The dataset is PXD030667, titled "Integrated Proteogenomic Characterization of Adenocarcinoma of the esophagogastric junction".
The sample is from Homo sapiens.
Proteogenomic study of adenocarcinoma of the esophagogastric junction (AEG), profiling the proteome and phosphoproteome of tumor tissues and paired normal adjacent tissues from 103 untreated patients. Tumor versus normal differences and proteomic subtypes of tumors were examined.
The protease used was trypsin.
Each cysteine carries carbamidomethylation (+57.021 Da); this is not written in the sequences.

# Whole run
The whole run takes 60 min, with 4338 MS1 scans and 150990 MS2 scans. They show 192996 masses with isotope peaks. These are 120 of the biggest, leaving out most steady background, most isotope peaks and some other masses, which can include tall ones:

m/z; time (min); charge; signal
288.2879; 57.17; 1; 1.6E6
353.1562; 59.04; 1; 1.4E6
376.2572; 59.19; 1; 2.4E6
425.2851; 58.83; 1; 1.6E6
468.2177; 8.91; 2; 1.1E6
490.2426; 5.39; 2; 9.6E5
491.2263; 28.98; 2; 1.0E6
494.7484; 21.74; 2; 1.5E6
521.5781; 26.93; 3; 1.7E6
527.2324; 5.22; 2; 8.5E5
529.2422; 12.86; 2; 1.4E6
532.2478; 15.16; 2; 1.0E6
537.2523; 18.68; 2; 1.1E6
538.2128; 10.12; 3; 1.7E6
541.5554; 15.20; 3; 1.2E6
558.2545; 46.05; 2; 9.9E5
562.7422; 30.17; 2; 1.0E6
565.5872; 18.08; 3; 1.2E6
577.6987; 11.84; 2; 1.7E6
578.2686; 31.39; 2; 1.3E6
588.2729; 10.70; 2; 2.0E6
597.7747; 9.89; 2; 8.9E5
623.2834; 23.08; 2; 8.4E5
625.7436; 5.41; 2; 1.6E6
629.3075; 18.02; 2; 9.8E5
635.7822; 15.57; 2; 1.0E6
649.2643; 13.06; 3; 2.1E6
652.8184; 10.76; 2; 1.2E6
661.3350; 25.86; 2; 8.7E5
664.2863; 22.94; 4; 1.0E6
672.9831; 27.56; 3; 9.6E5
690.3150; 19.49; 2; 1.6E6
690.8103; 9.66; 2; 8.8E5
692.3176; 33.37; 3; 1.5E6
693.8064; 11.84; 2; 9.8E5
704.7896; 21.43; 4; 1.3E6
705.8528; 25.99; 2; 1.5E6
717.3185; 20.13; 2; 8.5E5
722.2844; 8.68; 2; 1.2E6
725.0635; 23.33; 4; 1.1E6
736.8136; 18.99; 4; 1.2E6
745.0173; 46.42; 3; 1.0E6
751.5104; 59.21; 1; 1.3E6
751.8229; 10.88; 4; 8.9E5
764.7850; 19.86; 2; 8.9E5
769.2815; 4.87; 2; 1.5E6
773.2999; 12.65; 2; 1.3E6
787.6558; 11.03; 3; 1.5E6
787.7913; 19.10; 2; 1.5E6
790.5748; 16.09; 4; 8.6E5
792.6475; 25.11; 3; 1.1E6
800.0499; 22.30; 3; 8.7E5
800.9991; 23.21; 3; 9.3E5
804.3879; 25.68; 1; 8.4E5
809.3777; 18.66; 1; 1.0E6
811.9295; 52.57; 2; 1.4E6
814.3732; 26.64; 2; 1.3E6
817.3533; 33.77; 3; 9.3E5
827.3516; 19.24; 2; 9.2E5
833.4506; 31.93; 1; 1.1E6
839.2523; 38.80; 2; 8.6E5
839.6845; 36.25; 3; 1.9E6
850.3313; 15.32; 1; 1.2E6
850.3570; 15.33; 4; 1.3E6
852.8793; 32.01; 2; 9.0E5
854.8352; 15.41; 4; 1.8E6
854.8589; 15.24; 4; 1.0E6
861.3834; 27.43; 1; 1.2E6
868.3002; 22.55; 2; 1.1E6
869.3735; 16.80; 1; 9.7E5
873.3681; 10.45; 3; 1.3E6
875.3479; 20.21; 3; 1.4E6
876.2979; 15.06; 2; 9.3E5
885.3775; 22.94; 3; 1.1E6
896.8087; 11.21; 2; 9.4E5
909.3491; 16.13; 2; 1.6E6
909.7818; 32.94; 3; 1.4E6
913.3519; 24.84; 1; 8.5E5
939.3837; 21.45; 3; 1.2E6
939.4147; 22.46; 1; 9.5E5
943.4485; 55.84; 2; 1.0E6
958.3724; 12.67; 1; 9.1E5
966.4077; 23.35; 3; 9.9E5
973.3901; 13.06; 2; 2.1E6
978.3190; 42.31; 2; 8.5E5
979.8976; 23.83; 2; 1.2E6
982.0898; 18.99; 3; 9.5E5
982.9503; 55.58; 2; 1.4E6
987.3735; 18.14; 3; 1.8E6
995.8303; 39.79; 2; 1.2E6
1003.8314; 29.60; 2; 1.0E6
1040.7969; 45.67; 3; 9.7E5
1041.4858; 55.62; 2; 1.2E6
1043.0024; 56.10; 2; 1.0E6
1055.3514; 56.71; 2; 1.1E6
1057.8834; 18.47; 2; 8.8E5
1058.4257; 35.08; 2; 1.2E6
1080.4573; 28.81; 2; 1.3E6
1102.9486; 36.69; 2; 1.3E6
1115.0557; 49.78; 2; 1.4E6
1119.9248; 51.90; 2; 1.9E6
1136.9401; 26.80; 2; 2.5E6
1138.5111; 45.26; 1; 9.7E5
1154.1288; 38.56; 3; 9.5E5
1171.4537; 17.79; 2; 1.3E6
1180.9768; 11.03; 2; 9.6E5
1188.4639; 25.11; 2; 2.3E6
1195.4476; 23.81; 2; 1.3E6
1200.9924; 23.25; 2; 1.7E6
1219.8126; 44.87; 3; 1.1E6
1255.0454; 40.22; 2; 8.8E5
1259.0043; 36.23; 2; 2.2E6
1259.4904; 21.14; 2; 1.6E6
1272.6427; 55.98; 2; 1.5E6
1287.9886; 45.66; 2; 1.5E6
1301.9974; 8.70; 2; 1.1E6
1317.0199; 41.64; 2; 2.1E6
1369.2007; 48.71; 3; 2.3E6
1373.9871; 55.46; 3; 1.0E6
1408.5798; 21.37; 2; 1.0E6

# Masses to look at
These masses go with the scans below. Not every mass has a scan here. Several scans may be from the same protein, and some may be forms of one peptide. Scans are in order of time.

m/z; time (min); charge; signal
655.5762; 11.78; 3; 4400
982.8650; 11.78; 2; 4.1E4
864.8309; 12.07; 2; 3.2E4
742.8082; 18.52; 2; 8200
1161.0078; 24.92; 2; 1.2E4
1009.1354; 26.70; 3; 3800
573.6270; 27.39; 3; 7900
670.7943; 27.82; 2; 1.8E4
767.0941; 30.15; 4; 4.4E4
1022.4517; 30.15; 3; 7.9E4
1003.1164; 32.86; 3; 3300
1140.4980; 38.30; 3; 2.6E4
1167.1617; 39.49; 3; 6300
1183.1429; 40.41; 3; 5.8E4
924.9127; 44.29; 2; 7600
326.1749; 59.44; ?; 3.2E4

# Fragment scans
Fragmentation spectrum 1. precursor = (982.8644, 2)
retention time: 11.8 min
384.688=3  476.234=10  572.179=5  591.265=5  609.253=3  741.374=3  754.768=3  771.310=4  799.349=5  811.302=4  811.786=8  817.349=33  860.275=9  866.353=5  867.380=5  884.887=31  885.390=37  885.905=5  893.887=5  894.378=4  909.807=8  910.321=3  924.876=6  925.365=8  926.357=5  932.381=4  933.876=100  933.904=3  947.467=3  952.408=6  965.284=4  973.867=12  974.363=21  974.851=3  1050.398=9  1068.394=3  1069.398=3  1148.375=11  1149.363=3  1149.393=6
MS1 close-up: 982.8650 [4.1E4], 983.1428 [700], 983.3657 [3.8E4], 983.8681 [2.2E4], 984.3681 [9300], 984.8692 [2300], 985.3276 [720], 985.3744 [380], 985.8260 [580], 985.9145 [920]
What it could be:
* RES[Phospho]RQES[Phospho]DPEDDDVK, probability 0.99
What each peak is: 476.23 (y(4)); 591.27 (y(5)); 817.35 (y(7)); 932.38 (y(8)); 609.25 (b(4)); 866.35 (b(6)); 1148.38 (b(8)); 860.28 (b(13)++); 909.81 (b(14)++); 799.35 (y(7)-H2O); 1050.40 (b(8)-H3PO4); 811.30 (b(13)-H3PO4++); 933.88 (precursor-H3PO4++); 973.87 (precursor-H2O++); 974.36 (precursor-NH3++); 572.18 (PEDDD internal)

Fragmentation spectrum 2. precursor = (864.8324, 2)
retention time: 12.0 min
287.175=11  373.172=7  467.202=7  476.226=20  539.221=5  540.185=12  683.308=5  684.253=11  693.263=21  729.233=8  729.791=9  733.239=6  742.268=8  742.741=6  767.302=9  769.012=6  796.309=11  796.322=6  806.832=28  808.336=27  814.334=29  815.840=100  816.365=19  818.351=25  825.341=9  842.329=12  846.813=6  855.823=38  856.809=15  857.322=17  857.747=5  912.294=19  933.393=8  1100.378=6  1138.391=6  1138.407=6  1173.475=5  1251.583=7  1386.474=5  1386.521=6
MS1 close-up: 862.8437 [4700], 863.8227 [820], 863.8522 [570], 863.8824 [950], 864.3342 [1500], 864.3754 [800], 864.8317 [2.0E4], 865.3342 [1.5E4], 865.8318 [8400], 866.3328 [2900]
What it could be:
* ESRQES[Phospho]DPEDDDVK, probability 0.50
* ES[Phospho]RQESDPEDDDVK, probability 0.40
The site of the modification is ambiguous.
What each peak is, taking the likeliest candidate: 476.23 (y(4)); 912.29 (b(7)); 1138.41 (b(9)); 814.33 (b(7)-H3PO4); 693.26 (b(12)-H3PO4++); 733.24 (b(12)-H2O++); 815.84 (precursor-H3PO4++); 855.82 (precursor-H2O++)

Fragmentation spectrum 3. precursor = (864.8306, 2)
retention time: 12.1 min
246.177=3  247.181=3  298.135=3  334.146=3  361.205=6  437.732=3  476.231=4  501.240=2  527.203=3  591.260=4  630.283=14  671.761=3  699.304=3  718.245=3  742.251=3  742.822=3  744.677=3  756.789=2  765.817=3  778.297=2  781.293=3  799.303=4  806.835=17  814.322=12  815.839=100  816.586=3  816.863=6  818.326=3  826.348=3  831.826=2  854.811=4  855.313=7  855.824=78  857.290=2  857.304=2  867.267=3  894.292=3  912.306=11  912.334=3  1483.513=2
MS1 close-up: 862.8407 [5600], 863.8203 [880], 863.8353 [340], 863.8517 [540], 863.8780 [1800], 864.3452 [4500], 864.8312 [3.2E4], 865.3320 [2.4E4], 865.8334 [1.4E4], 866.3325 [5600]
Relative to scan 1, this peptide measures about 236.07 Da lighter. Shared peaks include that scan's y(4) and y(5). Moved by the same mass, divided by the ion's charge: scan 1's b(6) to 630.28 (b(5) here), b(8) to 912.31 (b(7) here), b(13)++ to 742.25 (b(12)++ here).
What it could be:
* ESRQES[Phospho]DPEDDDVK, probability 0.99
What each peak is: 246.18 (y(2)); 361.21 (y(3)); 476.23 (y(4)); 591.26 (y(5)); 756.79 (y(12)++); 501.24 (b(4)); 630.28 (b(5)); 912.31 (b(7)); 1483.51 (b(12)); 742.25 (b(12)++); 699.30 (b(6)-H3PO4); 814.32 (b(7)-H3PO4); 894.29 (b(7)-H2O); 815.84 (precursor-H3PO4++); 855.82 (precursor-H2O++)

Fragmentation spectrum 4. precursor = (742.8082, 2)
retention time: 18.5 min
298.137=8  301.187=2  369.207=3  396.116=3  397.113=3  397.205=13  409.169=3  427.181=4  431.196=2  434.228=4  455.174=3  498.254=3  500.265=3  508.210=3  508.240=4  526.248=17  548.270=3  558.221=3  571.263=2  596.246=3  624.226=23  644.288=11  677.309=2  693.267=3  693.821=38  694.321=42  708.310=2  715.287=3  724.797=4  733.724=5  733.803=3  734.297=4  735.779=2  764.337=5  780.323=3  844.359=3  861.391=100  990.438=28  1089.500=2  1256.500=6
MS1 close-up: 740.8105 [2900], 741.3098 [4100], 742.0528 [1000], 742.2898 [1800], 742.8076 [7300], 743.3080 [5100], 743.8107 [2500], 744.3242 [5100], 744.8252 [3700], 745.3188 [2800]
What it could be:
* VES[Phospho]VEPSENEASK, probability 0.99
What each peak is: 434.23 (y(4)); 548.27 (y(5)); 677.31 (y(6)); 764.34 (y(7)); 861.39 (y(8)); 431.20 (y(8)++); 990.44 (y(9)); 1089.50 (y(10)); 1256.50 (y(11)); 693.27 (y(12)++); 396.12 (b(3)); 624.23 (b(5)); 844.36 (y(8)-NH3); 644.29 (y(12)-H3PO4++); 298.14 (b(3)-H3PO4); 397.21 (b(4)-H3PO4); 526.25 (b(5)-H3PO4); 693.82 (precursor-H3PO4++); 733.80 (precursor-H2O++); 734.30 (precursor-NH3++); 694.32 (precursor-H3PO4++ isotope)

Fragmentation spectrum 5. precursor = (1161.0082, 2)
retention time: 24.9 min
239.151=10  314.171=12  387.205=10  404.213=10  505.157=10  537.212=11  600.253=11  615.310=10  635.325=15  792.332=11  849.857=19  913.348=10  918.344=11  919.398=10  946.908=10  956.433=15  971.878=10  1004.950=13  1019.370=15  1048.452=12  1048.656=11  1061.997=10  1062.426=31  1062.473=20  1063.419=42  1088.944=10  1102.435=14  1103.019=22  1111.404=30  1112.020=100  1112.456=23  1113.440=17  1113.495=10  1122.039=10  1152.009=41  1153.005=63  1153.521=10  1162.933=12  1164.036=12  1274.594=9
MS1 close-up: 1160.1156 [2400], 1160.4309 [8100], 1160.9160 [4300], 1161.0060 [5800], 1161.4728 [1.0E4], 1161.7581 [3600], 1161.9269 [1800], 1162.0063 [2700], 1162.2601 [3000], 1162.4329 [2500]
What it could be:
* EIAIVHS[Phospho]DAEKEQEEEEQK, probability 0.60
What each peak is: 404.21 (y(3)); 919.40 (y(7)); 1048.45 (y(8)); 314.17 (b(3)); 1112.02 (precursor-H3PO4++); 1152.01 (precursor-H2O++)

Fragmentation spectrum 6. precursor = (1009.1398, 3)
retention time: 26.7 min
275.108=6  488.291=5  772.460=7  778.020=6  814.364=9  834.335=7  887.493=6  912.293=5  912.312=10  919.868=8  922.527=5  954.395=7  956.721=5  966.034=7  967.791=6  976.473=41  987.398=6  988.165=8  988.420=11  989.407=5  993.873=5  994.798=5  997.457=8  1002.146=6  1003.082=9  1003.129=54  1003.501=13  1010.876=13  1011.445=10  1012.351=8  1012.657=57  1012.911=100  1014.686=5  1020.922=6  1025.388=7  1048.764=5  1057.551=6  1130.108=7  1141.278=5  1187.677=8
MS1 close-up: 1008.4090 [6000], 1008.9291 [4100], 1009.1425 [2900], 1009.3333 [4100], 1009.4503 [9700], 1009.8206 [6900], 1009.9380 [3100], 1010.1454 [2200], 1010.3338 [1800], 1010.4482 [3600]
What it could be:
* ES[Phospho]RQESDPEDDDVKKPALQSSVVATSK, probability 0.30
* ESRQES[Phospho]DPEDDDVKKPALQSSVVATSK, probability 0.30
The site of the modification is ambiguous.
What each peak is, taking the likeliest candidate: 1187.68 (y(12)); 1057.55 (y(20)++); 912.31 (b(7)); 919.87 (b(15)++); 976.47 (precursor-H3PO4+++); 1003.13 (precursor-H2O+++)

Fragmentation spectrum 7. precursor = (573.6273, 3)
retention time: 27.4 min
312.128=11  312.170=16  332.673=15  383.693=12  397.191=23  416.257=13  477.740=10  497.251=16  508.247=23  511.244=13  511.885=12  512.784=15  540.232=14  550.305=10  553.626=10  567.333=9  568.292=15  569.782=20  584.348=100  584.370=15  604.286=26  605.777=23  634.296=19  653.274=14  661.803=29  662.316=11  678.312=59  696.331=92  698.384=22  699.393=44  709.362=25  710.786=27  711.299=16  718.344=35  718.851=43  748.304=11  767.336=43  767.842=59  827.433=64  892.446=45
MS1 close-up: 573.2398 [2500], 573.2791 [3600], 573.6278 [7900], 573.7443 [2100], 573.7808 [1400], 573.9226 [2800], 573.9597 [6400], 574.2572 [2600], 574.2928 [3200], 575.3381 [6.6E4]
What it could be:
* TLSPGKENVSALDMEK, probability 0.90
What each peak is: 397.19 (y(7)++); 892.45 (y(8)); 709.36 (y(13)++); 584.35 (b(6)); 827.43 (b(8))

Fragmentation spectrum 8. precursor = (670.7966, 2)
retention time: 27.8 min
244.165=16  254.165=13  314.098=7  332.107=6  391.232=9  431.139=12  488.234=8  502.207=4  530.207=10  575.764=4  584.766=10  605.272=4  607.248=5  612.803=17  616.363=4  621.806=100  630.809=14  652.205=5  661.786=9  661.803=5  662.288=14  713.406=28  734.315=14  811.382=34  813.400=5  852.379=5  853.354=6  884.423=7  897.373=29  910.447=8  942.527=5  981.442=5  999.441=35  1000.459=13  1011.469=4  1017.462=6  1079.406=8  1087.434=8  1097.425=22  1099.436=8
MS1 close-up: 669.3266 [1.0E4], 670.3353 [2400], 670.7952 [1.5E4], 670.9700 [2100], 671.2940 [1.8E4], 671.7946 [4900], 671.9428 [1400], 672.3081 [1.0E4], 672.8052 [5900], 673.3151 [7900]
What it could be:
* RPFLS[Phospho]GDEDPK, probability 0.90
What each peak is: 244.17 (y(2)); 488.23 (y(4)); 1087.43 (y(9)); 254.17 (b(2)); 853.35 (b(7)); 1097.43 (b(9)); 884.42 (b(8)-H3PO4); 999.44 (b(9)-H3PO4); 1079.41 (b(9)-H2O); 621.81 (precursor-H3PO4++); 661.79 (precursor-H2O++); 662.29 (precursor-NH3++)

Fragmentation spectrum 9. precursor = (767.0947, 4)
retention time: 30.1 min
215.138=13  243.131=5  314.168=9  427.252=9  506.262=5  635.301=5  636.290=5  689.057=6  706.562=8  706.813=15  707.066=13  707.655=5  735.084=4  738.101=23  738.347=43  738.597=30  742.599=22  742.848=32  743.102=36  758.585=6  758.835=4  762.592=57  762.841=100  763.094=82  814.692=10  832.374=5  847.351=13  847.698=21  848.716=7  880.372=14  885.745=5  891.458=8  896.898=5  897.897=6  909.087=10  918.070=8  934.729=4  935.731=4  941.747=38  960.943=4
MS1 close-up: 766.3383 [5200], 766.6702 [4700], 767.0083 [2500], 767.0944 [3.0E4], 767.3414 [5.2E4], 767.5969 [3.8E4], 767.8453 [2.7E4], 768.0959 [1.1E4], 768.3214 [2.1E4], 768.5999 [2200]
What it could be:
* EIAIVHS[Phospho]DAEKEQEEEEQKQEMEVK, probability 0.90
What each peak is: 506.26 (y(4)); 635.30 (y(5)); 891.46 (y(7)); 832.37 (y(13)++); 896.90 (y(14)++); 960.94 (y(15)++); 707.66 (y(17)+++); 847.35 (y(20)+++); 880.37 (y(21)+++); 918.07 (y(22)+++); 941.75 (y(23)+++); 706.56 (y(23)++++); 243.13 (b(2)); 314.17 (b(3)); 427.25 (b(4)); 215.14 (a(2)); 742.60 (precursor-H3PO4++++); 762.59 (precursor-H2O++++); 762.84 (precursor-NH3++++); 706.81 (y(23)++++ isotope); 707.07 (y(23)++++ 2nd isotope); 742.85 (precursor-H3PO4++++ isotope); 743.10 (precursor-H3PO4++++ 2nd isotope); 763.09 (precursor-NH3++++ isotope)

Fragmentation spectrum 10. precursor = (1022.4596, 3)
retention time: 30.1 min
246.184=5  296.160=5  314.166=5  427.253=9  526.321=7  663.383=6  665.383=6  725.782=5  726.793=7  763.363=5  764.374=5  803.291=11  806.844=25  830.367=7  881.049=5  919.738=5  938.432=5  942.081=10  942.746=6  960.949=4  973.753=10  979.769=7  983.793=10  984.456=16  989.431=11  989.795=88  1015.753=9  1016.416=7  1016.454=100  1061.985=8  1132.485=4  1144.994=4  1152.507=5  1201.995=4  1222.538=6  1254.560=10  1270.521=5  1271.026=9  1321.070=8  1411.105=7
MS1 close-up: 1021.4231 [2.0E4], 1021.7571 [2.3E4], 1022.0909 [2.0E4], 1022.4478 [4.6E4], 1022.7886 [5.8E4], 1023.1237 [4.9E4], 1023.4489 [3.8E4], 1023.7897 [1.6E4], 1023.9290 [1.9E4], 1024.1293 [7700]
The same neutral mass as scan 9, at another charge and at about the same time. Shared peaks include that scan's b(3), b(4) and y(15)++.
What it could be:
* EIAIVHS[Phospho]DAEKEQEEEEQKQEMEVK, probability 0.90
What each peak is: 246.18 (y(2)); 763.36 (y(6)); 960.95 (y(15)++); 1202.00 (y(19)++); 1270.52 (y(20)++); 314.17 (b(3)); 427.25 (b(4)); 526.32 (b(5)); 663.38 (b(6)); 830.37 (b(7)); 1016.45 (b(9)); 296.16 (b(3)-H2O); 989.80 (precursor-H3PO4+++); 1271.03 (y(20)++ isotope)

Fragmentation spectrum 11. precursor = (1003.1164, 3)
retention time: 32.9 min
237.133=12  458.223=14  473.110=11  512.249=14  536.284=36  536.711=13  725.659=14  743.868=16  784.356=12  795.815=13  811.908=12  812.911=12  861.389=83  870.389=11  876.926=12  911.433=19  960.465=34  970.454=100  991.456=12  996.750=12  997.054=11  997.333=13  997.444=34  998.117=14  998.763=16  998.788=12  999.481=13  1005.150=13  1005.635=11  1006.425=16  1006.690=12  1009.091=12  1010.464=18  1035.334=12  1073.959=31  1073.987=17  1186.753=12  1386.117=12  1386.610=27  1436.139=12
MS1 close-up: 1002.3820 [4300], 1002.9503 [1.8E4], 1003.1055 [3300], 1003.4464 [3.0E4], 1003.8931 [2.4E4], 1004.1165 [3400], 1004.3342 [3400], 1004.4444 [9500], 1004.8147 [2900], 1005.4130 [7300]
What it could be:
* HVIADQEVMETNRVES[Phospho]VEPSENEASK, probability 0.55
What each peak is: 861.39 (y(8)); 1386.12 (y(24)++); 237.13 (b(2)); 536.28 (b(5)); 512.25 (b(9)++); 811.91 (b(14)++); 1073.99 (b(18)++); 960.47 (b(17)-H3PO4++); 970.45 (precursor-H3PO4+++); 997.44 (precursor-NH3+++); 1386.61 (y(24)++ isotope)

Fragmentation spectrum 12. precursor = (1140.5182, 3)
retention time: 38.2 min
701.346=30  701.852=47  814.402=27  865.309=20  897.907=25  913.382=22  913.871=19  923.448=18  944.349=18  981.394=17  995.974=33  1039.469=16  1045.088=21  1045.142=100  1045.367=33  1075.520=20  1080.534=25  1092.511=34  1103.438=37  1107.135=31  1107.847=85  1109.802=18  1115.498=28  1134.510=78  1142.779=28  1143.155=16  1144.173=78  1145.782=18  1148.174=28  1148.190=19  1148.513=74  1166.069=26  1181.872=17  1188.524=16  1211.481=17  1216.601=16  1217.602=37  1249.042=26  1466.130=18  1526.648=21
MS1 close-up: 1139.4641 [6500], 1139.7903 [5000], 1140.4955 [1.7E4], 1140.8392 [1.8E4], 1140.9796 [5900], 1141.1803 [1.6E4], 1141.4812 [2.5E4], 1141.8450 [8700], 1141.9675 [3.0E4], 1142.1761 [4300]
What it could be:
* GTEPS[Phospho]PGGTPQPSRPVS[Phospho]PAGPPEGVPEEAQPPR, probability 0.40
* GTEPSPGGT[Phospho]PQPSRPVS[Phospho]PAGPPEGVPEEAQPPR, probability 0.10
The site of the modification is ambiguous.
What each peak is, taking the likeliest candidate: 923.45 (y(8)); 701.85 (y(13)++); 814.40 (y(16)++); 897.91 (y(17)++); 995.97 (y(19)++); 1166.07 (y(22)++); 1526.65 (b(15)); 1249.04 (b(25)++); 1107.85 (precursor-H3PO4+++); 1134.51 (precursor-H2O+++)

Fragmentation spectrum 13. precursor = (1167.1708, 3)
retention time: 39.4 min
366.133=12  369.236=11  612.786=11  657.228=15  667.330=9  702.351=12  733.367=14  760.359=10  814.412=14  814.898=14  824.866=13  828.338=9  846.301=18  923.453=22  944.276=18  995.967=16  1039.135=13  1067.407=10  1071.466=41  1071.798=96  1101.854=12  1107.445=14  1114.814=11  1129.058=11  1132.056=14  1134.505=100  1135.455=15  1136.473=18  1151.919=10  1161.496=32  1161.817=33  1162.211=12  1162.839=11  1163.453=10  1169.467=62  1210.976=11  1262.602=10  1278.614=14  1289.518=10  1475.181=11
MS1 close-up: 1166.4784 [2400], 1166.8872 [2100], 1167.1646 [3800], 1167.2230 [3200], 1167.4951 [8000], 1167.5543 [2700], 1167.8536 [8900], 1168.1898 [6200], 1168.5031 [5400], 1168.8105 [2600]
What it could be:
* GTEPS[Phospho]PGGT[Phospho]PQPSRPVS[Phospho]PAGPPEGVPEEAQPPR, probability 0.30
* GT[Phospho]EPS[Phospho]PGGTPQPSRPVS[Phospho]PAGPPEGVPEEAQPPR, probability 0.20
The site of the modification is ambiguous.
What each peak is, taking the likeliest candidate: 923.45 (y(8)); 814.41 (y(16)++); 995.97 (y(19)++); 1278.61 (y(24)++); 1071.47 (y(30)+++); 944.28 (b(9)); 1210.98 (b(23)++); 846.30 (b(9)-H3PO4); 1134.51 (precursor-H3PO4+++); 1161.50 (precursor-NH3+++); 1071.80 (y(30)+++ isotope)

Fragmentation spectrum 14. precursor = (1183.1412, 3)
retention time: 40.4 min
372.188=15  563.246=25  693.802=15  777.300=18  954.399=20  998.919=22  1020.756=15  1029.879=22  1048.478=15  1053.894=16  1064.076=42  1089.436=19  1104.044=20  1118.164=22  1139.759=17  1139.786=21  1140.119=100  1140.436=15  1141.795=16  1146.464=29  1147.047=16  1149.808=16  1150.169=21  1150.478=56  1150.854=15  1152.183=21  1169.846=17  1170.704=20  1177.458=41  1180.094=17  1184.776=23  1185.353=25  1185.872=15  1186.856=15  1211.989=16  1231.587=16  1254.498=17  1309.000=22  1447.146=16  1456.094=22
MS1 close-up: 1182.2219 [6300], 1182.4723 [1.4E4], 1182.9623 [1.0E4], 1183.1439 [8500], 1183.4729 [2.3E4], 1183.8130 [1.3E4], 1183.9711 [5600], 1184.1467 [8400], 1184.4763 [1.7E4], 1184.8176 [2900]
What it could be:
* GPEENYS[Phospho]RPEAPNEFYDGDHDNDKESDVEI, probability 0.30
* GPEENYSRPEAPNEFY[Phospho]DGDHDNDKESDVEI, probability 0.15
* GPEENY[Phospho]SRPEAPNEFYDGDHDNDKESDVEI, probability 0.05
* GPEENYSRPEAPNEFYDGDHDNDKES[Phospho]DVEI, probability 0.05
The site of the modification is ambiguous.
What each peak is, taking the likeliest candidate: 1048.48 (y(9)); 1146.46 (y(10)-NH3); 1029.88 (b(17)-NH3++); 1150.48 (precursor-H3PO4+++); 1177.46 (precursor-NH3+++)

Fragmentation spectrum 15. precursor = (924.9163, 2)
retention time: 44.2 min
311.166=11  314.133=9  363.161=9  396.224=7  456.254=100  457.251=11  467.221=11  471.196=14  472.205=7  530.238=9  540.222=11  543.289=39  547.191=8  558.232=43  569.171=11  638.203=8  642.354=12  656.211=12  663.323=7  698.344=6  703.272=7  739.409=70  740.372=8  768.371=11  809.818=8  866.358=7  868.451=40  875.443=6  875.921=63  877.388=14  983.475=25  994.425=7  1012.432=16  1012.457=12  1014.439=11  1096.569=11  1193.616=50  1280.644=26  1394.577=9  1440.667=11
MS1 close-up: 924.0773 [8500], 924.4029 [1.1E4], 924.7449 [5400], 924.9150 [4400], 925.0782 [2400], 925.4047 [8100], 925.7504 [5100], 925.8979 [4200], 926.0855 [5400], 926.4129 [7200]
What it could be:
* AGS[Phospho]LCSPLDEPVSPPSR, probability 0.99
What each peak is: 456.25 (y(4)); 543.29 (y(5)); 642.35 (y(6)); 739.41 (y(7)); 868.45 (y(8)); 983.48 (y(9)); 1096.57 (y(10)); 1193.62 (y(11)); 1280.64 (y(12)); 1440.67 (y(13)); 569.17 (b(5)); 656.21 (b(6)); 866.36 (b(8)); 311.17 (b(4)-H3PO4); 471.20 (b(5)-H3PO4); 558.23 (b(6)-H3PO4); 638.20 (b(6)-H2O); 768.37 (b(8)-H3PO4); 1012.43 (b(10)-H3PO4); 875.92 (precursor-H3PO4++)

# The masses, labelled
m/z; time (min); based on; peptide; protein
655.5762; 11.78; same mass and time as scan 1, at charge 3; RES[Phospho]RQES[Phospho]DPEDDDVK; PNN
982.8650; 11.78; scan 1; RES[Phospho]RQES[Phospho]DPEDDDVK; PNN
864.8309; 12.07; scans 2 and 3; ESRQES[Phospho]DPEDDDVK; PNN
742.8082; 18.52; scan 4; VES[Phospho]VEPSENEASK; PNN
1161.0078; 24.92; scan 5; EIAIVHS[Phospho]DAEKEQEEEEQK (uncertain); PNN, if the peptide is right
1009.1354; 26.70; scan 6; ES[Phospho]RQESDPEDDDVKKPALQSSVVATSK (only a guess); PNN, if the peptide is right
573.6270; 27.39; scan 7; TLSPGKENVSALDMEK; PNN
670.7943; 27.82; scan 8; RPFLS[Phospho]GDEDPK; PIK3R5
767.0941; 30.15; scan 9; EIAIVHS[Phospho]DAEKEQEEEEQKQEMEVK; PNN
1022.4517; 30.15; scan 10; EIAIVHS[Phospho]DAEKEQEEEEQKQEMEVK; PNN
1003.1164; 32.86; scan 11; HVIADQEVMETNRVES[Phospho]VEPSENEASK (uncertain); PNN, if the peptide is right
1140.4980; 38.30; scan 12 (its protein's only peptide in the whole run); GTEPS[Phospho]PGGTPQPSRPVS[Phospho]PAGPPEGVPEEAQPPR (only a guess); BCL7C, if the peptide is right (rests on one peptide)
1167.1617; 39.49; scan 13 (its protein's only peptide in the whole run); GTEPS[Phospho]PGGT[Phospho]PQPSRPVS[Phospho]PAGPPEGVPEEAQPPR (only a guess); BCL7C, if the peptide is right (rests on one peptide)
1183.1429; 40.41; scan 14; GPEENYS[Phospho]RPEAPNEFYDGDHDNDKESDVEI (only a guess); HDAC3, if the peptide is right
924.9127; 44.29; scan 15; AGS[Phospho]LCSPLDEPVSPPSR; PIK3R5
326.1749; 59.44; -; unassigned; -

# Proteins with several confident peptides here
- Scans 1, 2, 3, 4, 7, 9 and 10: 5 peptides of Pinin (PNN, Q9H307). These scans cover residues 94-108, 341-365, 411-423 and 441-456 of its 717 residues. Scans 5, 6 and 11 may belong here too.
- Scans 8 and 15: 2 peptides of Phosphoinositide 3-kinase regulatory subunit 5 (PIK3R5, Q8WYR1). These scans cover residues 456-472 and 503-513 of its 880 residues.